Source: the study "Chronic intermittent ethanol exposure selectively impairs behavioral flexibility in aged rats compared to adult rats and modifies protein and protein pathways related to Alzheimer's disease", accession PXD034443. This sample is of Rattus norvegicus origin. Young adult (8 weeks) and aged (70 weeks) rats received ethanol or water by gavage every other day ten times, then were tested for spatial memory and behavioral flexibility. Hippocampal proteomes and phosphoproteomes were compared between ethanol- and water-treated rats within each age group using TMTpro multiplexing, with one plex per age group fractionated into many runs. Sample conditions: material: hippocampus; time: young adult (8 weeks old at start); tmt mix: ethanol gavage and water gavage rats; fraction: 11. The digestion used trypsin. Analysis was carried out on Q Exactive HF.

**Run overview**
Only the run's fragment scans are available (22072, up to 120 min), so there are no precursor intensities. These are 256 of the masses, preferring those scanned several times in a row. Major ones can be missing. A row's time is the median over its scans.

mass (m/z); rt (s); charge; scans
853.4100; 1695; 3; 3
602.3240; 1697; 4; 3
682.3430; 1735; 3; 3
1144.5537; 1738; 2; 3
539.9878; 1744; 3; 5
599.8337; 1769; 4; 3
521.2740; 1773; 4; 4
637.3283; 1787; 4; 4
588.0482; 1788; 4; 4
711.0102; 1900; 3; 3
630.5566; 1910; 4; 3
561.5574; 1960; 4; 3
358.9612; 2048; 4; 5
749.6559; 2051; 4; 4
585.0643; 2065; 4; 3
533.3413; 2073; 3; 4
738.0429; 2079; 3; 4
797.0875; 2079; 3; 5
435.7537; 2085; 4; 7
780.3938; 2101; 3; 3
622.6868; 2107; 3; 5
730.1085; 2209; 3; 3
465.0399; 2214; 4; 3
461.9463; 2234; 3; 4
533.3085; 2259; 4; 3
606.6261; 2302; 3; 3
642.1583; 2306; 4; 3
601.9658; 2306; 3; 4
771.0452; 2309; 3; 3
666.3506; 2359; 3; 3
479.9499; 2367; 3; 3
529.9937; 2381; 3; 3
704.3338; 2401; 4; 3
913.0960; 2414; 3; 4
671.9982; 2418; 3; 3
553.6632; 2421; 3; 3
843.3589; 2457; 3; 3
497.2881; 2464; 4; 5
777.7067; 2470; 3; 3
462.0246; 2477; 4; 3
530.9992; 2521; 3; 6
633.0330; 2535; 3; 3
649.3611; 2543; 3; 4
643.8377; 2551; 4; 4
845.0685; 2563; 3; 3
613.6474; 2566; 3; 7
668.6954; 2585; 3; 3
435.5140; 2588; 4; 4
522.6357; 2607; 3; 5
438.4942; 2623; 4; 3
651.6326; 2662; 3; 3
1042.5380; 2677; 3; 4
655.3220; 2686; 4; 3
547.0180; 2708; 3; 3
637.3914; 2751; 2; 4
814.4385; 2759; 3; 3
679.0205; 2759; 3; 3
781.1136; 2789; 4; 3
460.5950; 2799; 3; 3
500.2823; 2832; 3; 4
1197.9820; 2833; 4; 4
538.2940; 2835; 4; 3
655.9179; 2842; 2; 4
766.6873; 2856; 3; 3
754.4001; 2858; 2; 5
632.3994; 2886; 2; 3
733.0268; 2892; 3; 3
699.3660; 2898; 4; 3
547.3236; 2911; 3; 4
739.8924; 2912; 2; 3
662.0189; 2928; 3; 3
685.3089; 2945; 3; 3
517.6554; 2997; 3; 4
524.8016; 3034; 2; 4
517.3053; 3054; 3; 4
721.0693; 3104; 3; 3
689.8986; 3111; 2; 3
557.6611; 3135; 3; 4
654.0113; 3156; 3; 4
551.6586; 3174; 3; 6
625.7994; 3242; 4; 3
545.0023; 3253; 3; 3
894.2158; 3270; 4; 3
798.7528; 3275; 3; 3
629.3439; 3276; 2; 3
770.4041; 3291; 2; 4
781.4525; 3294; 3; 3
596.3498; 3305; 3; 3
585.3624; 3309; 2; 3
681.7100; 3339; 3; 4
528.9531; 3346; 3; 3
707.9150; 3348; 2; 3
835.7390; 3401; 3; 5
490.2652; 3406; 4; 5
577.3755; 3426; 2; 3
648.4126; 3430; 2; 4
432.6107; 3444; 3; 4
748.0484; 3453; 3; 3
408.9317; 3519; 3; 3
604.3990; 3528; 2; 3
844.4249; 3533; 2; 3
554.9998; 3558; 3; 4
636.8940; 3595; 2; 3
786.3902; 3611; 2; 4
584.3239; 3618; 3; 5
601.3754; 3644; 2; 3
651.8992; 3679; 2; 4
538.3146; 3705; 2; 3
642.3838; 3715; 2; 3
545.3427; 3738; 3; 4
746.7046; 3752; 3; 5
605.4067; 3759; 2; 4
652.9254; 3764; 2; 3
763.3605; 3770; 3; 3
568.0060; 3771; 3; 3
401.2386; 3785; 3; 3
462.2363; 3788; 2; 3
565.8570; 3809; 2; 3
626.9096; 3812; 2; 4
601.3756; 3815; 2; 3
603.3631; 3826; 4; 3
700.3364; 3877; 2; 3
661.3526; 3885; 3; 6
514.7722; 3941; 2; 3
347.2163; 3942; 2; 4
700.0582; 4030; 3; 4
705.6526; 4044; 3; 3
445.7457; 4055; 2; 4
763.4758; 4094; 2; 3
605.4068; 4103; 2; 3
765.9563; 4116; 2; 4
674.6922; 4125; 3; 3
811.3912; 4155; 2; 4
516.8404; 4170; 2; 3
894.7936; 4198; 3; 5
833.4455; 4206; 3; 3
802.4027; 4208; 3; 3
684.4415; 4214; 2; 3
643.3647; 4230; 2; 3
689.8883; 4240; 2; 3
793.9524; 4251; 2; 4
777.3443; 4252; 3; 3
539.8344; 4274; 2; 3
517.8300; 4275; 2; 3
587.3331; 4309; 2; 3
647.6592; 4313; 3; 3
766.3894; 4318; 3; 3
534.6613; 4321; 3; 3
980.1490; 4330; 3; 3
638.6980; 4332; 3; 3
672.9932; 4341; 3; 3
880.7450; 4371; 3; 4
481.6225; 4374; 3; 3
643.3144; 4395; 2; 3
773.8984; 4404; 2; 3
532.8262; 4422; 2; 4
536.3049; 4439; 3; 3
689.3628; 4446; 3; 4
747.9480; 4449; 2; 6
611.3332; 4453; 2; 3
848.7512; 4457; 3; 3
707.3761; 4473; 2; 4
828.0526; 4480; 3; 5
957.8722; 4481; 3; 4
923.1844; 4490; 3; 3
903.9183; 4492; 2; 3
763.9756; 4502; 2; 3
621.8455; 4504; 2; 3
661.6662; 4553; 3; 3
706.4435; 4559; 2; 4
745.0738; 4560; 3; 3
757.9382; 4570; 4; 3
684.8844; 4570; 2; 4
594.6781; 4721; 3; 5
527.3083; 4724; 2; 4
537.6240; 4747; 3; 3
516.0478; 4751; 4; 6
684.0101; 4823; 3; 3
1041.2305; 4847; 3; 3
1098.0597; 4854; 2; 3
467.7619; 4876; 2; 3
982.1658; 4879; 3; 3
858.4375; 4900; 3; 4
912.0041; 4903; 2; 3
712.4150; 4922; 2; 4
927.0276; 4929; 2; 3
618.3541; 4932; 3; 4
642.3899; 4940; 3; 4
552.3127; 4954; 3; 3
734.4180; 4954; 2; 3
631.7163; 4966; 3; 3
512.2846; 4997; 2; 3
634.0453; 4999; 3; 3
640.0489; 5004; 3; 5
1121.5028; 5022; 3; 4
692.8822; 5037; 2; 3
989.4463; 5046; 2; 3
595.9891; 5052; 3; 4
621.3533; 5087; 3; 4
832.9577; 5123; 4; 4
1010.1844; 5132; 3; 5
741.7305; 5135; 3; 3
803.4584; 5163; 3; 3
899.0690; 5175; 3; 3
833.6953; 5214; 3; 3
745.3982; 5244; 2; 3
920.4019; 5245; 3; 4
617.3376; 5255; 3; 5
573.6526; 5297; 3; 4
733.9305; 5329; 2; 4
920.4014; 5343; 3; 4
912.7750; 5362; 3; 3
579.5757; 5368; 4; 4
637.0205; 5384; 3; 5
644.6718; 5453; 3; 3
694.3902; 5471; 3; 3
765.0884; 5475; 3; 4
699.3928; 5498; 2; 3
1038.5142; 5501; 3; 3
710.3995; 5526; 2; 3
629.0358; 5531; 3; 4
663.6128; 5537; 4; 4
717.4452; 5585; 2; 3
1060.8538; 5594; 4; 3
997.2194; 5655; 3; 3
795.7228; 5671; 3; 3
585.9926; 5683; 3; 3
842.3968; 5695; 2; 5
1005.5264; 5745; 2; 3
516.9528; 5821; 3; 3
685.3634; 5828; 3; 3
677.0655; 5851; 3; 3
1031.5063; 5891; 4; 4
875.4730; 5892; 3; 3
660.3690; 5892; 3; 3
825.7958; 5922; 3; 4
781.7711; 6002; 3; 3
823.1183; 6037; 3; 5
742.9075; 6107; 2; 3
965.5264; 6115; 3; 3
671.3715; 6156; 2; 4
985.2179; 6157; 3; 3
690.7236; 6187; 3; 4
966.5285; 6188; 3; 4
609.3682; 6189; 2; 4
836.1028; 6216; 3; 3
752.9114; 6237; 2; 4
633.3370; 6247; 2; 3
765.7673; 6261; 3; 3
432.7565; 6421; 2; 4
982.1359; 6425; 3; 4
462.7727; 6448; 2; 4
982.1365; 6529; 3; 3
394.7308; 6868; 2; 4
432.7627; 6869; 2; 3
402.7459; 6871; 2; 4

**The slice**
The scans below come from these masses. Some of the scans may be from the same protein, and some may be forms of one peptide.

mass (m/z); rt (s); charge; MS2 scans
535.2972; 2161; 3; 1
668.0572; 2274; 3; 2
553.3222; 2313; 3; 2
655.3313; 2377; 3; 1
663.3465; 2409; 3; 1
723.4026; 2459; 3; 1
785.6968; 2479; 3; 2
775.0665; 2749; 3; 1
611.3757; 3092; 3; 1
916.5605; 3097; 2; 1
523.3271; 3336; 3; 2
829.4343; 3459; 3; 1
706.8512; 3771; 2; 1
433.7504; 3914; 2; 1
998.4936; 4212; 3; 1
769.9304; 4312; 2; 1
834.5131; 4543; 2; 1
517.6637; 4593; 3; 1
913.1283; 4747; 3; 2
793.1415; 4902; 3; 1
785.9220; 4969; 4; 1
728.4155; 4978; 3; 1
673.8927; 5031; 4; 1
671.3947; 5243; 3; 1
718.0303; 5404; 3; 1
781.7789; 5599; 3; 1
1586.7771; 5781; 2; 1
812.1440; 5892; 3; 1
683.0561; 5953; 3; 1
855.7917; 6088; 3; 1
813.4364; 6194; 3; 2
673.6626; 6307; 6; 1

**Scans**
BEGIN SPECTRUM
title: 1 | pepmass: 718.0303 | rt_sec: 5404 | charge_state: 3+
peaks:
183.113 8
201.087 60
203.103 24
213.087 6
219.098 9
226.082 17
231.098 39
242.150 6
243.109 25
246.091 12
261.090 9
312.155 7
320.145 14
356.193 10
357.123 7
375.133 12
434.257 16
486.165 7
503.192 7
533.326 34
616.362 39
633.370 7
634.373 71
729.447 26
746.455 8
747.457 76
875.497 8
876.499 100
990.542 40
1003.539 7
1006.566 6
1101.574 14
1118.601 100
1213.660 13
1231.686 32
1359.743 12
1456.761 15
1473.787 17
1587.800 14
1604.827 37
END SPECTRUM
Best match: [TMTpro]-EVTLENQLQNMEVTEA [0.99]
Source protein: Serine--tRNA ligase, cytoplasmic (Sars1, Q6P799)
Matched peaks: 201.087 = y2-H2O | 203.103 = internal TE-CO | 213.087 = internal TE-H2O | 219.098 = y2 | 231.098 = internal TE | 242.150 = internal QL | 243.109 = internal NQ | 246.091 = internal NM | 261.090 = internal ME | 320.145 = y3 | 356.193 = internal NQL | 357.123 = internal NME-H2O | 375.133 = internal NME | 434.257 = b1 | 503.192 = internal QNME | 533.326 = b2 | 616.362 = b3-H2O | 634.373 = b3 | 729.447 = b4-H2O | 747.457 = b4 | 876.499 = b5 | 990.542 = b6 | 1101.574 = b7-NH3 | 1118.601 = b7 | 1231.686 = b8 | 1359.743 = b9 | 1456.761 = b10-NH3 | 1473.787 = b10 | 1587.800 = b11-NH3 | 1604.827 = b11

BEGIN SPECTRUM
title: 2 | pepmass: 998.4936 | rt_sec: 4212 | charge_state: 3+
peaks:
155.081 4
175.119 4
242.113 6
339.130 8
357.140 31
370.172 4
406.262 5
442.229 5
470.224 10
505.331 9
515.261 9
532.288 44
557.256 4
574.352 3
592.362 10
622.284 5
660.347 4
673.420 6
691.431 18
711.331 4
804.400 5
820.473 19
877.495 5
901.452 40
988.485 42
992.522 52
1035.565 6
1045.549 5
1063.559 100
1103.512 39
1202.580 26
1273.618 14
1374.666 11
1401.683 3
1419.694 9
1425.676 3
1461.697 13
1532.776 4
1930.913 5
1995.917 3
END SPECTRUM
Best match: [TMTpro]-TVSVEGDAPGSDLSTAVDSPGSQPPYR [0.99]
Source protein: IQ motif and Sec7 domain ArfGEF 2 (Iqsec2, A0A8I6GKX8)
Matched peaks: 155.081 = internal PG | 175.119 = y1 | 242.113 = internal PGS | 357.140 = internal PGSD | 370.172 = internal PGSQ | 406.262 = b1 | 442.229 = y8-H2O++ | 470.224 = internal PGSDL | 505.331 = b2 | 515.261 = y4-NH3 | 532.288 = y4 | 557.256 = internal PGSDLS | 574.352 = b3-H2O | 592.362 = b3 | 660.347 = y5 | 673.420 = b4-H2O | 691.431 = b4 | 804.400 = y7 | 820.473 = b5 | 877.495 = b6 | 901.452 = y8 | 988.485 = y9 | 992.522 = b7 | 1035.565 = a8 | 1045.549 = b8-H2O | 1063.559 = b8 | 1103.512 = y10 | 1202.580 = y11 | 1273.618 = y12 | 1374.666 = y13 | 1401.683 = b12-H2O | 1419.694 = b12 | 1461.697 = y14 | 1532.776 = b13 | 1930.913 = y19

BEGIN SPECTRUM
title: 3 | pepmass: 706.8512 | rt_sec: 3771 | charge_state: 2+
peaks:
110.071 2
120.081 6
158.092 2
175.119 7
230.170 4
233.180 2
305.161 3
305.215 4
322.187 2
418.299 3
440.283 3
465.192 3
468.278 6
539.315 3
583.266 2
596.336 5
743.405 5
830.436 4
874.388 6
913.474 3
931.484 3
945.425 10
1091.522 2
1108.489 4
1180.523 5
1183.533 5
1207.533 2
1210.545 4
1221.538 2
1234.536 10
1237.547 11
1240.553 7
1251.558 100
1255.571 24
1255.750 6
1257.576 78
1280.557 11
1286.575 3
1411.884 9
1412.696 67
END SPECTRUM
Best match: [TMTpro]-YAGFSTC[Carbamidomethyl]FR [0.99]
Source protein: Serine--tRNA ligase, cytoplasmic (Sars1, Q6P799)
Matched peaks: 120.081 = imm F | 158.092 = y1-NH3 | 175.119 = y1 | 305.161 = y2-NH3 | 305.215 = intact tag | 322.187 = y2 | 440.283 = a1 | 465.192 = y3-NH3 | 468.278 = b1 | 539.315 = b2 | 583.266 = y4 | 596.336 = b3 | 743.405 = b4 | 830.436 = b5 | 874.388 = y7 | 913.474 = b6-H2O | 931.484 = b6 | 945.425 = y8 | 1091.522 = b7 | 1412.696 = precursor

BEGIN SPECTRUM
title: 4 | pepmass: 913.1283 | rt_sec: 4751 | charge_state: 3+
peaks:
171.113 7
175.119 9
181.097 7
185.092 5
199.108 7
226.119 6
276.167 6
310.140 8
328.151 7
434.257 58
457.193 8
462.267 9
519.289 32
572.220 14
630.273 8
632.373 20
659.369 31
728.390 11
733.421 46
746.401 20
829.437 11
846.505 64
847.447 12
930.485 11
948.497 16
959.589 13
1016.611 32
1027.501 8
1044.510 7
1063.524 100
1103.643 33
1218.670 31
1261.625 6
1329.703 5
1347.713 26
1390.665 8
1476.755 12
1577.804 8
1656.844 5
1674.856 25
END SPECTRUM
Best match: [TMTpro]-EPQSTTDPTEEDSGILTLGSVTR [0.99]
Source protein: Myosin phosphatase Rho interacting protein (Mprip, A0A0G2JUR5)
Matched peaks: 171.113 = internal GI | 175.119 = y1 | 181.097 = internal PT-H2O | 199.108 = internal PT | 226.119 = internal PQ | 276.167 = y2 | 310.140 = internal PTE-H2O | 328.151 = internal PTE | 434.257 = b1 | 457.193 = internal PTEE | 462.267 = y4 | 519.289 = y5 | 572.220 = internal PTEED | 630.273 = internal PQSTTD | 632.373 = y6 | 659.369 = b3 | 728.390 = b4-H2O | 733.421 = y7 | 746.401 = b4 | 829.437 = b5-H2O | 846.505 = y8 | 847.447 = b5 | 930.485 = b6-H2O | 948.497 = b6 | 959.589 = y9 | 1016.611 = y10 | 1063.524 = b7 | 1103.643 = y11 | 1218.670 = y12 | 1261.625 = b9 | 1329.703 = y13-H2O | 1347.713 = y13 | 1390.665 = b10 | 1476.755 = y14 | 1577.804 = y15 | 1656.844 = y16-H2O | 1674.856 = y16

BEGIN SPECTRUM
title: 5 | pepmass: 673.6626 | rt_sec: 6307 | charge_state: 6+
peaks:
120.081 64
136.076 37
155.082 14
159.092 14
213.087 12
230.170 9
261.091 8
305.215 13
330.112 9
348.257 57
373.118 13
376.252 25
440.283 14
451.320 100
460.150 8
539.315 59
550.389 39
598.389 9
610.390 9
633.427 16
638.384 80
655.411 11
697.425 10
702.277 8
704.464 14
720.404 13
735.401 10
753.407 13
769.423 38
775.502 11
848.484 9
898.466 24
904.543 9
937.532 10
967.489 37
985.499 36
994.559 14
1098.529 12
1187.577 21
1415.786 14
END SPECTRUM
Best match: [TMTpro]-AYVMESMAYLTSGMLDQPGFPDC[Carbamidomethyl]SIEAAM[Oxidation]VK[TMTpro] [0.70]; or [TMTpro]-AYVMESMAYLTSGM[Oxidation]LDQPGFPDC[Carbamidomethyl]SIEAAMVK[TMTpro] [0.15]
Source protein: Complex I assembly factor ACAD9, mitochondrial (Acad9, B1WC61)
Matched peaks (top candidate): 120.081 = imm F | 136.076 = imm Y | 155.082 = internal PG | 213.087 = internal PD | 261.091 = internal ME | 305.215 = intact tag | 348.257 = a1 | 373.118 = internal PDC[Carbamidomethyl] | 376.252 = b1 | 451.320 = y1 | 460.150 = internal PDC[Carbamidomethyl]S | 539.315 = b2 | 550.389 = y2 | 610.390 = a3 | 633.427 = y3-CH4SO | 638.384 = b3 | 697.425 = y3 | 702.277 = internal PDC[Carbamidomethyl]SIE | 704.464 = y4-CH4SO | 769.423 = b4 | 775.502 = y5-CH4SO | 898.466 = b5 | 904.543 = y6-CH4SO | 967.489 = b6-H2O | 985.499 = b6 | 1098.529 = b7-H2O | 1187.577 = b8

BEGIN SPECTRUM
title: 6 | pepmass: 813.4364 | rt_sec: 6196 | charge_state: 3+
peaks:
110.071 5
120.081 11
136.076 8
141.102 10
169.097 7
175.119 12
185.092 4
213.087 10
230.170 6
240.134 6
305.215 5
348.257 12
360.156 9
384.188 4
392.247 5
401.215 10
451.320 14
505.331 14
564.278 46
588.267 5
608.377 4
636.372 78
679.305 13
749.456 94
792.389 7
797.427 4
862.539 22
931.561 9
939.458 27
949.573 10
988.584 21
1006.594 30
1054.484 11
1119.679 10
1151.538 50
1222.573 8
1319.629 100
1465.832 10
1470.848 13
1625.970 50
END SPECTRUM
Best match: [TMTpro]-SLMILSGLPAPDFIDYPER [0.99]
Source protein: RING-type E3 ubiquitin transferase (Mid2, A0A0G2JWJ3)
Matched peaks: 120.081 = imm F | 136.076 = imm Y | 141.102 = internal PA-CO | 169.097 = internal PA | 175.119 = y1 | 185.092 = internal PD-CO | 213.087 = internal PD | 305.215 = intact tag | 360.156 = internal PDF | 384.188 = y3-NH3 | 392.247 = b1 | 401.215 = y3 | 505.331 = b2 | 564.278 = y4 | 588.267 = internal PDFID | 608.377 = a3 | 636.372 = b3 | 679.305 = y5 | 749.456 = b4 | 792.389 = y6 | 862.539 = b5 | 931.561 = b6-H2O | 939.458 = y7 | 949.573 = b6 | 988.584 = b7-H2O | 1006.594 = b7 | 1054.484 = y8 | 1119.679 = b8 | 1151.538 = y9 | 1222.573 = y10 | 1319.629 = y11

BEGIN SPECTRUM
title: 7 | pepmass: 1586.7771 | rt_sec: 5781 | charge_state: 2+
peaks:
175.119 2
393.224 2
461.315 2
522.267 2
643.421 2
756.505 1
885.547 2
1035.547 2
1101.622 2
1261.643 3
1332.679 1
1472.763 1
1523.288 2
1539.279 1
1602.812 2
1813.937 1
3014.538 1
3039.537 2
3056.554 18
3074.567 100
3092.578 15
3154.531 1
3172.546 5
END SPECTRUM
Best match: [TMTpro]-RLS[Phospho]LESEGANEGAAAAPELSALEEAFR [0.85]; or another sequence or form [0.15]
Source protein: Tubulin polymerization-promoting protein (Tppp, D3ZQL7)
Matched peaks: 175.119 = y1 | 393.224 = y3 | 461.315 = b1 | 522.267 = y4 | 643.421 = b3-H3PO4 | 756.505 = b4-H3PO4 | 885.547 = b5-H3PO4 | 1035.547 = y9 | 1101.622 = b7-H3PO4 | 1261.643 = y11 | 1332.679 = y12 | 1472.763 = b11-H3PO4 | 1602.812 = y16 | 1813.937 = b16-H3PO4 | 3172.546 = precursor

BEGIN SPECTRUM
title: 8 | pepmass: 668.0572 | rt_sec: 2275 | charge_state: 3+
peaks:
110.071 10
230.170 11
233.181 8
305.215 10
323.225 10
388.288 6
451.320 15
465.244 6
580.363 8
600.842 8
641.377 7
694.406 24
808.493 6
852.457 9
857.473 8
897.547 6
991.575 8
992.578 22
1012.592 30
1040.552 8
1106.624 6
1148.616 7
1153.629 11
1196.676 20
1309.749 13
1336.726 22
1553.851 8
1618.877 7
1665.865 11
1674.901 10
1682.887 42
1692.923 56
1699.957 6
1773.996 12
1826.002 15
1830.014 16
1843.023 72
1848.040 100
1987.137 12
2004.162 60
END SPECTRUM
Best match: [TMTpro]-C[Carbamidomethyl]K[TMTpro]NPSINEK[TMTpro] [0.90]
Source protein: Interactor protein for cytohesin exchange factors 1 (Ipcef1, Q80VL0)
Matched peaks: 305.215 = intact tag | 451.320 = y1 | 465.244 = b1 | 580.363 = y2 | 694.406 = y3 | 897.547 = b2 | 991.575 = y6

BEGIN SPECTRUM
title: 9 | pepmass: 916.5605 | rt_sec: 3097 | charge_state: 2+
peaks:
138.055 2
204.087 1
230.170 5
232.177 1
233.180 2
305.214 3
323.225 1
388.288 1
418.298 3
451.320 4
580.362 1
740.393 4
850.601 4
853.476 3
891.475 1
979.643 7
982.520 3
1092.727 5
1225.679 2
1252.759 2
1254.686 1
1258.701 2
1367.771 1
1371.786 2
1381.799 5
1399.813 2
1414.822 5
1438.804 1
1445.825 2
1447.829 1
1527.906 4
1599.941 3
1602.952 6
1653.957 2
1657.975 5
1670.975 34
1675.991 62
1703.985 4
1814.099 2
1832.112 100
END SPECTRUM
Best match: [TMTpro]-LK[TMTpro]EIC[Carbamidomethyl]EK[TMTpro] [0.99]
Source protein: 1-phosphatidylinositol 4,5-bisphosphate phosphodiesterase beta-1 (Plcb1, P10687)
Matched peaks: 305.214 = intact tag | 418.298 = b1 | 451.320 = y1 | 580.362 = y2 | 740.393 = y3 | 850.601 = b2 | 853.476 = y4 | 979.643 = b3 | 982.520 = y5 | 1092.727 = b4 | 1252.759 = b5 | 1381.799 = b6 | 1414.822 = y6 | 1832.112 = precursor

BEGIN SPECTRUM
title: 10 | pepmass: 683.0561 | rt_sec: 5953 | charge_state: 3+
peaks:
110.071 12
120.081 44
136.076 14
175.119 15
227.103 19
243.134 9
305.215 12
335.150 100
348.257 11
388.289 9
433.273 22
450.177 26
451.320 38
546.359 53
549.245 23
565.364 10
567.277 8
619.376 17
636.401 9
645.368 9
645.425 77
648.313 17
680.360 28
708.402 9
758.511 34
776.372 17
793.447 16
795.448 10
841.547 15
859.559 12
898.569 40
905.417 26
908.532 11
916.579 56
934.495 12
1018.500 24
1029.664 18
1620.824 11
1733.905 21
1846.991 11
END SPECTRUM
Best match: [TMTpro]-QIVLTGILEQVVN[Deamidated]C[Carbamidomethyl]R [0.99]
Source protein: Vacuolar protein sorting-associated protein 35 (Vps35, A0A8I6AI89)
Matched peaks: 175.119 = y1 | 243.134 = internal LE | 305.215 = intact tag | 335.150 = y2 | 433.273 = b1 | 450.177 = y3 | 546.359 = b2 | 549.245 = y4 | 645.425 = b3 | 648.313 = y5 | 758.511 = b4 | 776.372 = y6 | 841.547 = b5-H2O | 859.559 = b5 | 898.569 = b6-H2O | 905.417 = y7 | 916.579 = b6 | 1018.500 = y8 | 1029.664 = b7

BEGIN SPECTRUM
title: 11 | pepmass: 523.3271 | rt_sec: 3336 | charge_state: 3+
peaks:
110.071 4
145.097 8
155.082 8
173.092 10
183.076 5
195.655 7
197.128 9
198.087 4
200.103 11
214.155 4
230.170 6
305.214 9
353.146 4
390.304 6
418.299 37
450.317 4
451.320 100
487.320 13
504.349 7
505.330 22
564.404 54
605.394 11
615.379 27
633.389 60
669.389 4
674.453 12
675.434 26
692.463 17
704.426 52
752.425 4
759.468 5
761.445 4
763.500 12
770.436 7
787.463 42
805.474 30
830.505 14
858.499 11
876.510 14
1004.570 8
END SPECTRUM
Best match: [TMTpro]-ISQATAQIK[TMTpro] [0.99]
Source protein: Syntaxin-12 (Stx12, G3V7P1)
Matched peaks: 145.097 = internal AT-CO | 155.082 = internal AT-H2O | 173.092 = internal AT | 200.103 = internal QA | 305.214 = intact tag | 390.304 = a1 | 418.299 = b1 | 451.320 = y1 | 487.320 = b2-H2O | 505.330 = b2 | 564.404 = y2 | 605.394 = a3 | 615.379 = b3-H2O | 633.389 = b3 | 674.453 = y3-H2O | 675.434 = y3-NH3 | 692.463 = y3 | 704.426 = b4 | 763.500 = y4 | 787.463 = b5-H2O | 805.474 = b5 | 858.499 = b6-H2O | 876.510 = b6 | 1004.570 = b7

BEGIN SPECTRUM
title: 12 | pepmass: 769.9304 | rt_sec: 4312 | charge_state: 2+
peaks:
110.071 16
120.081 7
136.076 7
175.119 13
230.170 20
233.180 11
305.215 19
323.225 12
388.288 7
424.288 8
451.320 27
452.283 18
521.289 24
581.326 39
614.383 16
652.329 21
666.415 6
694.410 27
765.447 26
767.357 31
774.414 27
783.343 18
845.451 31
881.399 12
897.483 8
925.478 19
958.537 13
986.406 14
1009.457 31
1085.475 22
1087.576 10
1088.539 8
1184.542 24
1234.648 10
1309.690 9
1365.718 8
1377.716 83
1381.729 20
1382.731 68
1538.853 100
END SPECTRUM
Best match: [TMTpro]-FEIAC[Carbamidomethyl]YK[TMTpro] [0.99]
Source protein: Ribosome maturation protein SBDS (Sbds, Q5RK30)
Matched peaks: 120.081 = imm F | 136.076 = imm Y | 305.215 = intact tag | 424.288 = a1 | 451.320 = y1 | 452.283 = b1 | 581.326 = b2 | 614.383 = y2 | 666.415 = a3 | 694.410 = b3 | 765.447 = b4 | 774.414 = y3 | 845.451 = y4 | 897.483 = a5 | 925.478 = b5 | 958.537 = y5 | 1087.576 = y6 | 1088.539 = b6 | 1538.853 = precursor
Probable co-eluting peptide: [TMTpro]-TDMDNQIVVSDYAQMDR [z=3] - 175.119 = y1 | 521.289 = b2 | 652.329 = b3 | 767.357 = b4 | 783.343 = y6 | 881.399 = b5 | 1009.457 = b6

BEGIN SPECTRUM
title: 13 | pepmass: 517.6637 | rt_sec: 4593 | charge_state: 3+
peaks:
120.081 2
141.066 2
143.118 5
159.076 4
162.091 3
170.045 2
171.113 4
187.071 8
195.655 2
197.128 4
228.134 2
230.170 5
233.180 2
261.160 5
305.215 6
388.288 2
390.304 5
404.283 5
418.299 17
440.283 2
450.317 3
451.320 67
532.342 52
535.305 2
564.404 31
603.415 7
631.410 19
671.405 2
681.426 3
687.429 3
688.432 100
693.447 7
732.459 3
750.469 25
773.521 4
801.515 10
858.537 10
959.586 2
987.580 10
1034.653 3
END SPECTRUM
Best match: [TMTpro]-INVGIGEIK[TMTpro] [0.99]
Source protein: Protein wntless homolog (Wls, Q6P689)
Matched peaks: 143.118 = internal GI-CO | 159.076 = internal GE-CO | 171.113 = internal GI | 187.071 = internal GE | 228.134 = internal GIG | 305.215 = intact tag | 390.304 = a1 | 418.299 = b1 | 451.320 = y1 | 532.342 = b2 | 564.404 = y2 | 603.415 = a3 | 631.410 = b3 | 671.405 = b4-NH3 | 688.432 = b4 | 693.447 = y3 | 732.459 = y4-H2O | 750.469 = y4 | 773.521 = a5 | 801.515 = b5 | 858.537 = b6 | 959.586 = a7 | 987.580 = b7

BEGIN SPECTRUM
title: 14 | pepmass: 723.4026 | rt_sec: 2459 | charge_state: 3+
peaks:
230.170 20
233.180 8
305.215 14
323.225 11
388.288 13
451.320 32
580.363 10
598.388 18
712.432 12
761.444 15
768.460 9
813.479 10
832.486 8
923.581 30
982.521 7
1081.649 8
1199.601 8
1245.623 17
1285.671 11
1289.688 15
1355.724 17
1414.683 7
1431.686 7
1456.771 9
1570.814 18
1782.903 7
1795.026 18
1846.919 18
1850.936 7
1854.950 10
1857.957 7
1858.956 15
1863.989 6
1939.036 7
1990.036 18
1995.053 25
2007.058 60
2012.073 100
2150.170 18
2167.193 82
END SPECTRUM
Best match: [TMTpro]-K[TMTpro]ADGTC[Carbamidomethyl]NTNFK[TMTpro] [0.99]
Source protein: Inositol-trisphosphate 3-kinase C (Itpkc, Q80ZG2)
Matched peaks: 305.215 = intact tag | 451.320 = y1 | 598.388 = y2 | 712.432 = y3 | 813.479 = y4 | 923.581 = b3 | 1081.649 = b5 | 1245.623 = y8 | 1355.724 = b7 | 1431.686 = y10 | 1456.771 = b8 | 1570.814 = b9

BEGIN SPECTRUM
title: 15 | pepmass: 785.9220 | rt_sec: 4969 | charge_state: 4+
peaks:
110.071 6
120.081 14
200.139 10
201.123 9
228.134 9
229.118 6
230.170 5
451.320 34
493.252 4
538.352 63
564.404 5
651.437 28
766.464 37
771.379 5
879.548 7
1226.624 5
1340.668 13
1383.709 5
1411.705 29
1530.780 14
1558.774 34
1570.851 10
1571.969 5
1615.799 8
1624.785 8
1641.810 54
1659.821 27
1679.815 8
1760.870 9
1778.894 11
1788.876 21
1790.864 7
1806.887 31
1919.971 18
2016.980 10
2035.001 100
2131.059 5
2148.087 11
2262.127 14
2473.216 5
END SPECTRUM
Best match: [TMTpro]-NLQHHEYNAFTFLDLNLDLSK[TMTpro] [0.99]
Source protein: NADH:ubiquinone oxidoreductase subunit V3 (Ndufv3, G3V644)
Matched peaks: 110.071 = imm H | 120.081 = imm F | 200.139 = internal LN-CO | 201.123 = internal LS | 228.134 = internal LN | 229.118 = internal LD | 451.320 = y1 | 538.352 = y2 | 651.437 = y3 | 766.464 = y4 | 771.379 = b10-NH3++ | 879.548 = y5 | 1226.624 = b7 | 1340.668 = b8 | 1383.709 = a9 | 1411.705 = b9 | 1530.780 = a10 | 1558.774 = b10 | 1641.810 = b11-H2O | 1659.821 = b11 | 1778.894 = a12 | 1788.876 = b12-H2O | 1806.887 = b12 | 1919.971 = b13 | 2016.980 = b14-H2O | 2035.001 = b14 | 2131.059 = b15-NH3 | 2148.087 = b15 | 2262.127 = b16 | 2473.216 = b18-NH3

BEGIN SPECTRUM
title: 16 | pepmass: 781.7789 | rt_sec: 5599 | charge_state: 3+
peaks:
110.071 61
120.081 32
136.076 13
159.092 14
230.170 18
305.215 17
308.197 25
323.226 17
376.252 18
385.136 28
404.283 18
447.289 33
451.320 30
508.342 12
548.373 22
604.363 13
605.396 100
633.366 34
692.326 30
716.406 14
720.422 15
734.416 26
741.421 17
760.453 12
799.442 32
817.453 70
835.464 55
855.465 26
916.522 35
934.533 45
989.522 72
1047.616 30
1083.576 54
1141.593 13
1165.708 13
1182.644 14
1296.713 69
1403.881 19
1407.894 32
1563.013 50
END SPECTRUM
Best match: [TMTpro]-AAWTTVLPPLPGDDPGK[TMTpro] [0.99]
Source protein: Human immunodeficiency virus type I enhancer-binding protein 2 homolog (Hivep2, Q00900)
Matched peaks: 159.092 = imm W | 305.215 = intact tag | 308.197 = internal LPP | 376.252 = b1 | 385.136 = internal PGDD | 447.289 = b2 | 451.320 = y1 | 508.342 = y2 | 605.396 = y3 | 633.366 = b3 | 716.406 = b4-H2O | 720.422 = y4 | 734.416 = b4 | 817.453 = b5-H2O | 835.464 = b5 | 916.522 = b6-H2O | 934.533 = b6 | 989.522 = y7 | 1047.616 = b7 | 1182.644 = y9-NH3 | 1296.713 = y10

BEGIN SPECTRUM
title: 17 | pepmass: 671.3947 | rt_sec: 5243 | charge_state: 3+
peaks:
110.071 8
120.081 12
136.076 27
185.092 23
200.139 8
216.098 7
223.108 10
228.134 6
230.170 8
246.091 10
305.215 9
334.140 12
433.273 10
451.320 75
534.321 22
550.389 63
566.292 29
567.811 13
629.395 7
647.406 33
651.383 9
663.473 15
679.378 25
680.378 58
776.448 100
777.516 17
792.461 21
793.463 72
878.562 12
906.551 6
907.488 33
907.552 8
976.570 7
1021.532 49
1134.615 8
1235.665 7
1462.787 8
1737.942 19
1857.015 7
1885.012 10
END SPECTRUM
Best match: [TMTpro]-QTLEMNLTNLVK[TMTpro] [0.99]
Source protein: RING-type E3 ubiquitin transferase (Mid2, A0A0G2JWJ3)
Matched peaks: 200.139 = internal NL-CO | 216.098 = internal TN | 228.134 = internal NL | 246.091 = internal MN | 305.215 = intact tag | 433.273 = b1 | 451.320 = y1 | 534.321 = b2 | 550.389 = y2 | 629.395 = b3-H2O | 647.406 = b3 | 663.473 = y3 | 776.448 = b4 | 777.516 = y4 | 878.562 = y5 | 907.488 = b5 | 1021.532 = b6 | 1134.615 = b7 | 1235.665 = b8 | 1462.787 = b10

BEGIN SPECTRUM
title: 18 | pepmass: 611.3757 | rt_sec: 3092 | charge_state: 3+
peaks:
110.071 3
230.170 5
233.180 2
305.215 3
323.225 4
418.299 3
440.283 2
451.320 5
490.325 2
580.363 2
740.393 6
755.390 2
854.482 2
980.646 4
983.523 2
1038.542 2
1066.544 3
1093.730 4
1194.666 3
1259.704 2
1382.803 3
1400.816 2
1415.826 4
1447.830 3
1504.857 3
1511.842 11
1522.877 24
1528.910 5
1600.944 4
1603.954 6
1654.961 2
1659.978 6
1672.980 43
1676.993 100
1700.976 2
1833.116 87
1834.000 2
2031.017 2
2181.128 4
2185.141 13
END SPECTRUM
The same neutral mass as scan 9, at another charge and at about the same time. The peaks in common include that scan's b1, y1, y2 and y3.
Best match: [TMTpro]-LK[TMTpro]EIC[Carbamidomethyl]EK[TMTpro] [0.90]
Source protein: 1-phosphatidylinositol 4,5-bisphosphate phosphodiesterase beta-1 (Plcb1, P10687)
Matched peaks: 305.215 = intact tag | 418.299 = b1 | 451.320 = y1 | 490.325 = b3++ | 580.363 = y2 | 740.393 = y3

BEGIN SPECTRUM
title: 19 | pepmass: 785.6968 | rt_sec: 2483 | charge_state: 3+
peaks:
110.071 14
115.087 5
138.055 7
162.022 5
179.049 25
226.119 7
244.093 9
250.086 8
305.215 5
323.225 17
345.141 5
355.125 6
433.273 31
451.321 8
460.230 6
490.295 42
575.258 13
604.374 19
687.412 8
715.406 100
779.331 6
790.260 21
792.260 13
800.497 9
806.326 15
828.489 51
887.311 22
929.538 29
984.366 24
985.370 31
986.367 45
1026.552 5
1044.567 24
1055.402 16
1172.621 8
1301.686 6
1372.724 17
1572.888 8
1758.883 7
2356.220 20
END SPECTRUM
Best match: [TMTpro]-QGPQLTDQQAPPHQDC[Carbamidomethyl]AC[Carbamidomethyl] [0.99]
Source protein: Ras-related protein Rab-3A (Rab3a, P63012)
Matched peaks: 110.071 = imm H | 179.049 = y1 | 226.119 = internal PQ | 244.093 = internal DQ | 250.086 = y2 | 305.215 = intact tag | 345.141 = internal TDQ | 433.273 = b1 | 460.230 = internal PPHQ | 490.295 = b2 | 575.258 = internal PPHQD | 687.412 = a4 | 715.406 = b4 | 790.260 = y6 | 800.497 = a5 | 828.489 = b5 | 887.311 = y7 | 929.538 = b6 | 984.366 = y8 | 1026.552 = b7-H2O | 1044.567 = b7 | 1055.402 = y9 | 1172.621 = b8

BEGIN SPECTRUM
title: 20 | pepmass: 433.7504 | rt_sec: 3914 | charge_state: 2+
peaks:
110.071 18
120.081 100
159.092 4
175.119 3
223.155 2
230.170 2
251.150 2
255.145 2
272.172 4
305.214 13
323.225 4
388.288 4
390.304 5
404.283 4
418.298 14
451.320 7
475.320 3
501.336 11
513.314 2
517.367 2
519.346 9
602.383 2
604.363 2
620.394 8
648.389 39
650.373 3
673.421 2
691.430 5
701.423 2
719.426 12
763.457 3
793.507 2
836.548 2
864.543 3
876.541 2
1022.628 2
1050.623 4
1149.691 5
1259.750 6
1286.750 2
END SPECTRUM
Best match: no reliable match

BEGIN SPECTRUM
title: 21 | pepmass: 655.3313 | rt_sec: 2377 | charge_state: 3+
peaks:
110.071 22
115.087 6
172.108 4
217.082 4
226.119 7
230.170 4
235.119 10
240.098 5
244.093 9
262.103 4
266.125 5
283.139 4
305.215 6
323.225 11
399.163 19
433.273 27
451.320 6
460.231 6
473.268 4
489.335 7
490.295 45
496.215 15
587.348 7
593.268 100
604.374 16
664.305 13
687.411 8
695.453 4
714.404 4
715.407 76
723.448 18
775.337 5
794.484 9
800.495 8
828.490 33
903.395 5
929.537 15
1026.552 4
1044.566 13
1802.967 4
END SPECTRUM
Relative to scan 19, the neutral mass is about 391.10 Da lighter. The peaks in common include scan 19's b1, b2, b4, b5, b6 and b7. Moved by the same mass: scan 19's y6 to 399.163 (y3 here), y7 to 496.215 (y4 here), y8 to 593.268 (y5 here), y9 to 664.305 (y6 here).
Best match: [TMTpro]-QGPQLTDQQAPPHQD [0.99]
Source protein: Ras-related protein Rab-3A (Rab3a, P63012)
Matched peaks: 110.071 = imm H | 217.082 = internal TD | 226.119 = internal PQ | 235.119 = internal PH | 240.098 = y4-NH3++ | 244.093 = y2-H2O | 262.103 = y2 | 266.125 = internal HQ | 283.139 = internal GPQ | 305.215 = intact tag | 399.163 = y3 | 433.273 = b1 | 460.231 = internal PPHQ | 473.268 = b2-NH3 | 490.295 = b2 | 496.215 = y4 | 587.348 = b3 | 593.268 = y5 | 664.305 = y6 | 687.411 = a4 | 715.407 = b4 | 775.337 = y7-NH3 | 800.495 = a5 | 828.490 = b5 | 903.395 = y8-NH3 | 929.537 = b6 | 1026.552 = b7-H2O | 1044.566 = b7

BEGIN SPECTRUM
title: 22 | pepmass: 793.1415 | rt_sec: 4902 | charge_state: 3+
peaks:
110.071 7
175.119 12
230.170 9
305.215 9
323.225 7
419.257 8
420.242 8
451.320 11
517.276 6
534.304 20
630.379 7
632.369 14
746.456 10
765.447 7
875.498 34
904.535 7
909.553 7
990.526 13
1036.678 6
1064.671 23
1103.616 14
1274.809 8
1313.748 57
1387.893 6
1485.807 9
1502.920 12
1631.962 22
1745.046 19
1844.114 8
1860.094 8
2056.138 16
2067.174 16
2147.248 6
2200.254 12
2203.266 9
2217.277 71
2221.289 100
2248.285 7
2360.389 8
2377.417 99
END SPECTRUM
Best match: [TMTpro]-NVNK[TMTpro]PLLDEIVPVYR [0.99]
Source protein: Golgi resident protein GCP60 (Acbd3, Q7TNY6)
Matched peaks: 175.119 = y1 | 305.215 = intact tag | 419.257 = b1 | 517.276 = y4-NH3 | 534.304 = y4 | 632.369 = b3 | 746.456 = y6 | 875.498 = y7 | 990.526 = y8 | 1036.678 = a4 | 1064.671 = b4 | 1103.616 = y9 | 1274.809 = b6 | 1313.748 = y11 | 1387.893 = b7 | 1502.920 = b8 | 1631.962 = b9 | 1745.046 = b10 | 1844.114 = b11 | 1860.094 = y13 | 2377.417 = precursor

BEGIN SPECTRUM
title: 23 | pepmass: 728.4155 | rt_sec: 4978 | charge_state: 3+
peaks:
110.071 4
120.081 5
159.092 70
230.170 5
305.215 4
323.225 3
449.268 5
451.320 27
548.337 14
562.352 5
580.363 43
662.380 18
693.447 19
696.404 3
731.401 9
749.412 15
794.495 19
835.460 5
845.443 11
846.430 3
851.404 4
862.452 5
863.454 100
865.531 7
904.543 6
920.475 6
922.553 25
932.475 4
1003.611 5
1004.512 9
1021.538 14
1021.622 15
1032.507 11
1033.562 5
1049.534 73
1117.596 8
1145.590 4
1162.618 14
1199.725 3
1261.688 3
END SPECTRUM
Best match: [TMTpro]-GSVNSNWIVGATLEK[TMTpro] [0.99]
Source protein: Mitochondrial import receptor subunit TOM40 homolog (Tomm40, Q75Q40)
Matched peaks: 159.092 = imm W | 305.215 = intact tag | 449.268 = b2 | 451.320 = y1 | 548.337 = b3 | 562.352 = y2-H2O | 580.363 = y2 | 662.380 = b4 | 693.447 = y3 | 731.401 = b5-H2O | 749.412 = b5 | 794.495 = y4 | 835.460 = a6 | 845.443 = b6-H2O | 846.430 = b6-NH3 | 863.454 = b6 | 865.531 = y5 | 904.543 = y6-H2O | 922.553 = y6 | 1003.611 = y7-H2O | 1021.538 = a7 | 1021.622 = y7 | 1032.507 = b7-NH3 | 1049.534 = b7 | 1145.590 = b8-NH3 | 1162.618 = b8 | 1261.688 = b9

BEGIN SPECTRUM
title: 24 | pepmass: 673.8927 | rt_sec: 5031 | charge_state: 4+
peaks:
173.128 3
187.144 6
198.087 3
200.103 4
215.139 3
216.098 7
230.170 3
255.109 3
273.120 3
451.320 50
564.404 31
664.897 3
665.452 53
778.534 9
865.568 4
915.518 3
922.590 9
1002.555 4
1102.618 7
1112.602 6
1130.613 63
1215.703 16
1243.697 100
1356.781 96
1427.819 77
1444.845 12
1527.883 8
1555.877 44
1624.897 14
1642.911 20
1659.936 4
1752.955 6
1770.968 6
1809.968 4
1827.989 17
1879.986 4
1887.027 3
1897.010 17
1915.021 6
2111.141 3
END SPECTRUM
Best match: [TMTpro]-RPDEISQILAQSQGSITLK[TMTpro] [0.99]
Source protein: MAGUK p55 subfamily member 3 (Mpp3, O88954)
Matched peaks: 187.144 = internal IT-CO | 198.087 = internal SQ-H2O | 200.103 = internal AQ | 215.139 = internal IT | 216.098 = internal SQ | 255.109 = internal SQG-H2O | 273.120 = internal SQG | 451.320 = y1 | 564.404 = y2 | 665.452 = y3 | 778.534 = y4 | 865.568 = y5 | 915.518 = b5 | 922.590 = y6 | 1002.555 = b6 | 1102.618 = a7 | 1112.602 = b7-H2O | 1130.613 = b7 | 1215.703 = a8 | 1243.697 = b8 | 1356.781 = b9 | 1427.819 = b10 | 1527.883 = a11 | 1555.877 = b11 | 1624.897 = b12-H2O | 1642.911 = b12 | 1752.955 = b13-H2O | 1770.968 = b13 | 1809.968 = b14-H2O | 1827.989 = b14 | 1887.027 = a15 | 1897.010 = b15-H2O | 1915.021 = b15 | 2111.141 = b17-H2O

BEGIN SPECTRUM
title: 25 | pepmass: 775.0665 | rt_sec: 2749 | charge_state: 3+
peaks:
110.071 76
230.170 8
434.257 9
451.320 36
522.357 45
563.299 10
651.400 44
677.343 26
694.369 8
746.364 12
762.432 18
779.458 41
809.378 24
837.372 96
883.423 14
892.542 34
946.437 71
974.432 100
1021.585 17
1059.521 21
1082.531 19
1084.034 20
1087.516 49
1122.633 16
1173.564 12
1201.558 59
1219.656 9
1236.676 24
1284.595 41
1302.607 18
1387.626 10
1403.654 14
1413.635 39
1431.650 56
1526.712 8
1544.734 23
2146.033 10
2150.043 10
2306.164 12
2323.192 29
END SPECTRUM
Best match: [TMTpro]-EENC[Carbamidomethyl]HLNTELQEAK[TMTpro] [0.99]
Source protein: Calcium-binding and coiled-coil domain-containing protein 1 (Calcoco1, Q66HR5)
Matched peaks: 110.071 = imm H | 434.257 = b1 | 451.320 = y1 | 522.357 = y2 | 563.299 = b2 | 651.400 = y3 | 677.343 = b3 | 762.432 = y4-NH3 | 779.458 = y4 | 809.378 = a4 | 837.372 = b4 | 892.542 = y5 | 946.437 = a5 | 974.432 = b5 | 1021.585 = y6 | 1059.521 = a6 | 1087.516 = b6 | 1122.633 = y7 | 1173.564 = a7 | 1201.558 = b7 | 1219.656 = y8-NH3 | 1236.676 = y8 | 1284.595 = b8-H2O | 1302.607 = b8 | 1403.654 = a9 | 1413.635 = b9-H2O | 1431.650 = b9 | 1526.712 = b10-H2O | 1544.734 = b10 | 2323.192 = precursor

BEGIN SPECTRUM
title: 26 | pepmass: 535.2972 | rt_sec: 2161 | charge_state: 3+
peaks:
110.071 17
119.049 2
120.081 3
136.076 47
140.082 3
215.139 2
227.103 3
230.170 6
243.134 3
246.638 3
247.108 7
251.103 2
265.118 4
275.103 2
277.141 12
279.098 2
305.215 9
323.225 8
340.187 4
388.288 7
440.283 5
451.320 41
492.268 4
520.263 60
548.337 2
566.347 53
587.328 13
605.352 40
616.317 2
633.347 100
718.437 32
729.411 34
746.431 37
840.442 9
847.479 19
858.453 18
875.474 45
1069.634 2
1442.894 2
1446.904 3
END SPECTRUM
Best match: HRPELIEYDK[TMTpro] [0.99]
Source protein: Alpha-actinin-4 (Actn4, Q9QXQ0)
Matched peaks: 110.071 = imm H | 136.076 = imm Y | 215.139 = internal EL-CO | 227.103 = internal PE | 243.134 = internal EL | 251.103 = internal YD-CO | 277.141 = b2-NH3 | 279.098 = internal YD | 305.215 = intact tag | 340.187 = internal PEL | 451.320 = y1 | 492.268 = a4 | 520.263 = b4 | 548.337 = y2-H2O | 566.347 = y2 | 605.352 = a5 | 616.317 = b5-NH3 | 633.347 = b5 | 718.437 = a6 | 729.411 = y3 | 746.431 = b6 | 840.442 = y4-H2O | 847.479 = a7 | 858.453 = y4 | 875.474 = b7

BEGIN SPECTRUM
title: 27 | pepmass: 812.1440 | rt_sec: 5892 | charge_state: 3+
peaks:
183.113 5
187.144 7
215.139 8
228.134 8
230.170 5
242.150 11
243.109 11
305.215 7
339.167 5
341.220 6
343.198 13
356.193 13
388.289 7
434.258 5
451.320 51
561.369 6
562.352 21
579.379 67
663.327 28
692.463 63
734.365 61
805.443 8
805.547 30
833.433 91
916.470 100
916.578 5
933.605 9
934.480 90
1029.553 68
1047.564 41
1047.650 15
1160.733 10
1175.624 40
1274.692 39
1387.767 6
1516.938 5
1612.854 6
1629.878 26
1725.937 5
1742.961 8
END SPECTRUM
Best match: [TMTpro]-ENDAVTIQVLNQLIQK[TMTpro] [0.99]
Source protein: Vacuolar protein sorting-associated protein 35 (Vps35, A0A8I6AI89)
Matched peaks: 187.144 = internal TI-CO | 215.139 = internal TI | 228.134 = internal QV | 242.150 = internal IQ | 243.109 = internal NQ | 305.215 = intact tag | 341.220 = internal IQV | 343.198 = internal TIQ | 356.193 = internal LNQ | 434.258 = b1 | 451.320 = y1 | 561.369 = y2-H2O | 562.352 = y2-NH3 | 579.379 = y2 | 663.327 = b3 | 692.463 = y3 | 734.365 = b4 | 805.443 = a5 | 805.547 = y4 | 833.433 = b5 | 916.470 = b6-H2O | 916.578 = y5-NH3 | 933.605 = y5 | 934.480 = b6 | 1029.553 = b7-H2O | 1047.564 = b7 | 1047.650 = y6 | 1160.733 = y7 | 1175.624 = b8 | 1274.692 = b9 | 1387.767 = b10 | 1612.854 = b12-NH3 | 1629.878 = b12 | 1725.937 = b13-NH3 | 1742.961 = b13

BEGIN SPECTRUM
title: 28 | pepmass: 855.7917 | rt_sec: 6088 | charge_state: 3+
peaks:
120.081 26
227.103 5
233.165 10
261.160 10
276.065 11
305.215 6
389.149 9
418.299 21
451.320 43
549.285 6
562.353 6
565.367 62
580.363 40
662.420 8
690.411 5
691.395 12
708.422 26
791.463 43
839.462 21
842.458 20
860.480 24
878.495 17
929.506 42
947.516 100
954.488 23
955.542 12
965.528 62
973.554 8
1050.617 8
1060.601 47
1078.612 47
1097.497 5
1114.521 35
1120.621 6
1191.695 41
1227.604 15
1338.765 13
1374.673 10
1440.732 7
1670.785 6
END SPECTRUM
Best match: [TMTpro]-IFPESSILFLC[Carbamidomethyl]DMQEK[TMTpro] [0.99]
Source protein: Isochorismatase domain-containing protein 2 (Isoc2, Q5U3Z3)
Matched peaks: 120.081 = imm F | 227.103 = internal PE | 233.165 = internal LF-CO | 261.160 = internal LF | 276.065 = internal C[Carbamidomethyl]D | 305.215 = intact tag | 389.149 = internal LC[Carbamidomethyl]D | 418.299 = b1 | 451.320 = y1 | 562.353 = y2-H2O | 565.367 = b2 | 580.363 = y2 | 662.420 = b3 | 690.411 = y3-H2O | 691.395 = y3-NH3 | 708.422 = y3 | 791.463 = b4 | 839.462 = y4 | 860.480 = b5-H2O | 878.495 = b5 | 947.516 = b6-H2O | 954.488 = y5 | 965.528 = b6 | 1050.617 = a7 | 1060.601 = b7-H2O | 1078.612 = b7 | 1097.497 = y6-NH3 | 1114.521 = y6 | 1191.695 = b8 | 1227.604 = y7 | 1338.765 = b9 | 1374.673 = y8

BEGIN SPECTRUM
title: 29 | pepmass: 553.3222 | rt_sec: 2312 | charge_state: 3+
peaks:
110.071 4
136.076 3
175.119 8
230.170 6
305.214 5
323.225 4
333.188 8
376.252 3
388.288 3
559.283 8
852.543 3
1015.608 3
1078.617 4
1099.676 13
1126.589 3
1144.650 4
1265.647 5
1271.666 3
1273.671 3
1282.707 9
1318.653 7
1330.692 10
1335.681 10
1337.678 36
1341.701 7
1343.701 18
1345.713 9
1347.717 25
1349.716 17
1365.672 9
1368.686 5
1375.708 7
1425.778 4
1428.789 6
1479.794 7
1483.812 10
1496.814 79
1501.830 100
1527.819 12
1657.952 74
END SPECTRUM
Best match: [TMTpro]-AGFSK[TMTpro]PEASR [0.75]; or another sequence or form [0.25]
Source protein: NADH:ubiquinone oxidoreductase subunit V3 (Ndufv3, G3V644), if the peptide is right
Matched peaks: 175.119 = y1 | 305.214 = intact tag | 333.188 = y3 | 376.252 = b1 | 559.283 = y5 | 1078.617 = y7 | 1099.676 = b5 | 1282.707 = y9 | 1657.952 = precursor

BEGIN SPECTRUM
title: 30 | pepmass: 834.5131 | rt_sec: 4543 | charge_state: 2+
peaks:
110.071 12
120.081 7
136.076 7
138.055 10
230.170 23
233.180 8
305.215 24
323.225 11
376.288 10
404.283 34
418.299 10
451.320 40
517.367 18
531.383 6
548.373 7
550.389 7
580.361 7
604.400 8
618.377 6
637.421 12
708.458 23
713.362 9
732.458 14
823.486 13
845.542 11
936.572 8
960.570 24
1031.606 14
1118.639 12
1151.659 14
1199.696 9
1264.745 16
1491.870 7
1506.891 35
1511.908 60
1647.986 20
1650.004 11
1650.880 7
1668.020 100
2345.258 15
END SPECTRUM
Best match: [TMTpro]-VLSQLDASVK[TMTpro] [0.99]
Source protein: Myosin phosphatase Rho interacting protein (Mprip, A0A0G2JUR5)
Matched peaks: 305.215 = intact tag | 376.288 = a1 | 404.283 = b1 | 451.320 = y1 | 517.367 = b2 | 550.389 = y2 | 604.400 = b3 | 637.421 = y3 | 708.458 = y4 | 732.458 = b4 | 823.486 = y5 | 845.542 = b5 | 936.572 = y6 | 960.570 = b6 | 1031.606 = b7 | 1118.639 = b8 | 1151.659 = y8 | 1199.696 = b9-H2O | 1264.745 = y9 | 1668.020 = precursor

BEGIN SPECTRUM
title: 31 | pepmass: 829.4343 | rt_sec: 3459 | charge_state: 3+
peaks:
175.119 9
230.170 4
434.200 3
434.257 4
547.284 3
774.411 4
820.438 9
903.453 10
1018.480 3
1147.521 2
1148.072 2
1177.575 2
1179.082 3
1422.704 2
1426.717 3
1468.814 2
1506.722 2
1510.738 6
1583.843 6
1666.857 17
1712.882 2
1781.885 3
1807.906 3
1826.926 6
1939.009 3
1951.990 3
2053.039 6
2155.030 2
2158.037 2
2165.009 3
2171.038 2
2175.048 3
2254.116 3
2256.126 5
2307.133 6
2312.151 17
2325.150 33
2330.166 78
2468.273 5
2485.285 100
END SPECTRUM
Best match: [TMTpro]-ETGLDSK[TMTpro]EDENILSGDR [0.99]
Source protein: Myosin phosphatase Rho interacting protein (Mprip, A0A0G2JUR5)
Matched peaks: 175.119 = y1 | 434.200 = y4 | 434.257 = b1 | 547.284 = y5 | 774.411 = y7 | 820.438 = b5 | 903.453 = y8 | 1018.480 = y9 | 1147.521 = y10 | 1148.072 = b16-NH3++ | 1468.814 = b8 | 1583.843 = b9 | 1666.857 = y12 | 1712.882 = b10 | 1781.885 = y13 | 1826.926 = b11 | 1951.990 = y15 | 2053.039 = y16

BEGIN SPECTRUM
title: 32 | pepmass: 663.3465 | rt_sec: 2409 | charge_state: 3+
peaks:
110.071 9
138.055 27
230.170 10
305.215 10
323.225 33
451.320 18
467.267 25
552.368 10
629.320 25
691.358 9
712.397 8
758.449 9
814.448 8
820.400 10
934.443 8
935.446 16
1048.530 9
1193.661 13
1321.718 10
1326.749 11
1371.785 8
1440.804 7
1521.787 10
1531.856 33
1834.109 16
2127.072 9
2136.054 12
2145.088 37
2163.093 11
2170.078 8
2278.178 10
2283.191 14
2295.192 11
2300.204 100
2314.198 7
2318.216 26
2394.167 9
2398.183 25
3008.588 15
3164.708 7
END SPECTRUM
Best match: [TMTpro]-EQEENIQTC[Carbamidomethyl]TK[TMTpro] [0.90]
Source protein: Human immunodeficiency virus type I enhancer-binding protein 2 homolog (Hivep2, Q00900)
Matched peaks: 305.215 = intact tag | 451.320 = y1 | 552.368 = y2 | 691.358 = b3 | 712.397 = y3 | 820.400 = b4 | 934.443 = b5

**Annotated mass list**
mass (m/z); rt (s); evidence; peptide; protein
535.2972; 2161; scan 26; HRPELIEYDK[TMTpro]; Actn4
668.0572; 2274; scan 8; [TMTpro]-C[Carbamidomethyl]K[TMTpro]NPSINEK[TMTpro]; Ipcef1
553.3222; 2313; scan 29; [TMTpro]-AGFSK[TMTpro]PEASR (uncertain); Ndufv3, if the peptide is right
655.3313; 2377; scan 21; [TMTpro]-QGPQLTDQQAPPHQD; Rab3a
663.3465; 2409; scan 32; [TMTpro]-EQEENIQTC[Carbamidomethyl]TK[TMTpro]; Hivep2
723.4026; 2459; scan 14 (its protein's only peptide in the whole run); [TMTpro]-K[TMTpro]ADGTC[Carbamidomethyl]NTNFK[TMTpro]; Itpkc (rests on one peptide)
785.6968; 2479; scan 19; [TMTpro]-QGPQLTDQQAPPHQDC[Carbamidomethyl]AC[Carbamidomethyl]; Rab3a
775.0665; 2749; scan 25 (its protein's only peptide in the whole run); [TMTpro]-EENC[Carbamidomethyl]HLNTELQEAK[TMTpro]; Calcoco1 (rests on one peptide)
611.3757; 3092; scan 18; [TMTpro]-LK[TMTpro]EIC[Carbamidomethyl]EK[TMTpro]; Plcb1
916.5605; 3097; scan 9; [TMTpro]-LK[TMTpro]EIC[Carbamidomethyl]EK[TMTpro]; Plcb1
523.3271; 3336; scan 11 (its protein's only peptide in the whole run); [TMTpro]-ISQATAQIK[TMTpro]; Stx12 (rests on one peptide)
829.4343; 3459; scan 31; [TMTpro]-ETGLDSK[TMTpro]EDENILSGDR; Mprip
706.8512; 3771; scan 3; [TMTpro]-YAGFSTC[Carbamidomethyl]FR; Sars1
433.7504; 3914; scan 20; no label; -
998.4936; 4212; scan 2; [TMTpro]-TVSVEGDAPGSDLSTAVDSPGSQPPYR; Iqsec2
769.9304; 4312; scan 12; [TMTpro]-FEIAC[Carbamidomethyl]YK[TMTpro]; Sbds
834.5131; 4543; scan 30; [TMTpro]-VLSQLDASVK[TMTpro]; Mprip
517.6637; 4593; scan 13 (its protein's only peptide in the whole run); [TMTpro]-INVGIGEIK[TMTpro]; Wls (rests on one peptide)
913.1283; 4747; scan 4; [TMTpro]-EPQSTTDPTEEDSGILTLGSVTR; Mprip
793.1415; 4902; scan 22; [TMTpro]-NVNK[TMTpro]PLLDEIVPVYR; Acbd3
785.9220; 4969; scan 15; [TMTpro]-NLQHHEYNAFTFLDLNLDLSK[TMTpro]; Ndufv3
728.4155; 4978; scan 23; [TMTpro]-GSVNSNWIVGATLEK[TMTpro]; Tomm40
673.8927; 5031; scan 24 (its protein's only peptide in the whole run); [TMTpro]-RPDEISQILAQSQGSITLK[TMTpro]; Mpp3 (rests on one peptide)
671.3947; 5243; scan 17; [TMTpro]-QTLEMNLTNLVK[TMTpro]; Mid2
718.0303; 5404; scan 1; [TMTpro]-EVTLENQLQNMEVTEA; Sars1
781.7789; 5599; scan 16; [TMTpro]-AAWTTVLPPLPGDDPGK[TMTpro]; Hivep2
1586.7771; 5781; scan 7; [TMTpro]-RLS[Phospho]LESEGANEGAAAAPELSALEEAFR; Tppp
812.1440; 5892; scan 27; [TMTpro]-ENDAVTIQVLNQLIQK[TMTpro]; Vps35
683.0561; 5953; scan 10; [TMTpro]-QIVLTGILEQVVN[Deamidated]C[Carbamidomethyl]R; Vps35
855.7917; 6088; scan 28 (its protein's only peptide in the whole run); [TMTpro]-IFPESSILFLC[Carbamidomethyl]DMQEK[TMTpro]; Isoc2 (rests on one peptide)
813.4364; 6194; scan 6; [TMTpro]-SLMILSGLPAPDFIDYPER; Mid2
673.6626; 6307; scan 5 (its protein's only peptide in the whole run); [TMTpro]-AYVMESMAYLTSGMLDQPGFPDC[Carbamidomethyl]SIEAAM[Oxidation]VK[TMTpro] (site uncertain); Acad9 (rests on one peptide)

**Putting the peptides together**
- Scans 1 and 3: 2 peptides of Serine--tRNA ligase, cytoplasmic (Sars1, Q6P799). These scans cover residues 294-302 and 497-512 of its 512 residues.
- Scans 4, 30 and 31: 3 peptides of Myosin phosphatase Rho interacting protein (Mprip, A0A0G2JUR5). These scans cover residues 244-260, 1233-1255 and 1975-1984 of its 2428 residues.
- Scans 6 and 17: 2 peptides of RING-type E3 ubiquitin transferase (Mid2, A0A0G2JWJ3). These scans cover residues 241-252 and 697-715 of its 735 residues.
- Scans 10 and 27: 2 peptides of Vacuolar protein sorting-associated protein 35 (Vps35, A0A8I6AI89). These scans cover residues 240-254 and 734-749 of its 796 residues.
- Scans 16 and 32: 2 peptides of Human immunodeficiency virus type I enhancer-binding protein 2 homolog (Hivep2, Q00900). These scans cover residues 1114-1130 and 2312-2322 of its 2437 residues.
- Scans 19 and 21: 2 peptides of Ras-related protein Rab-3A (Rab3a, P63012). These scans cover residues 203-220 of its 220 residues.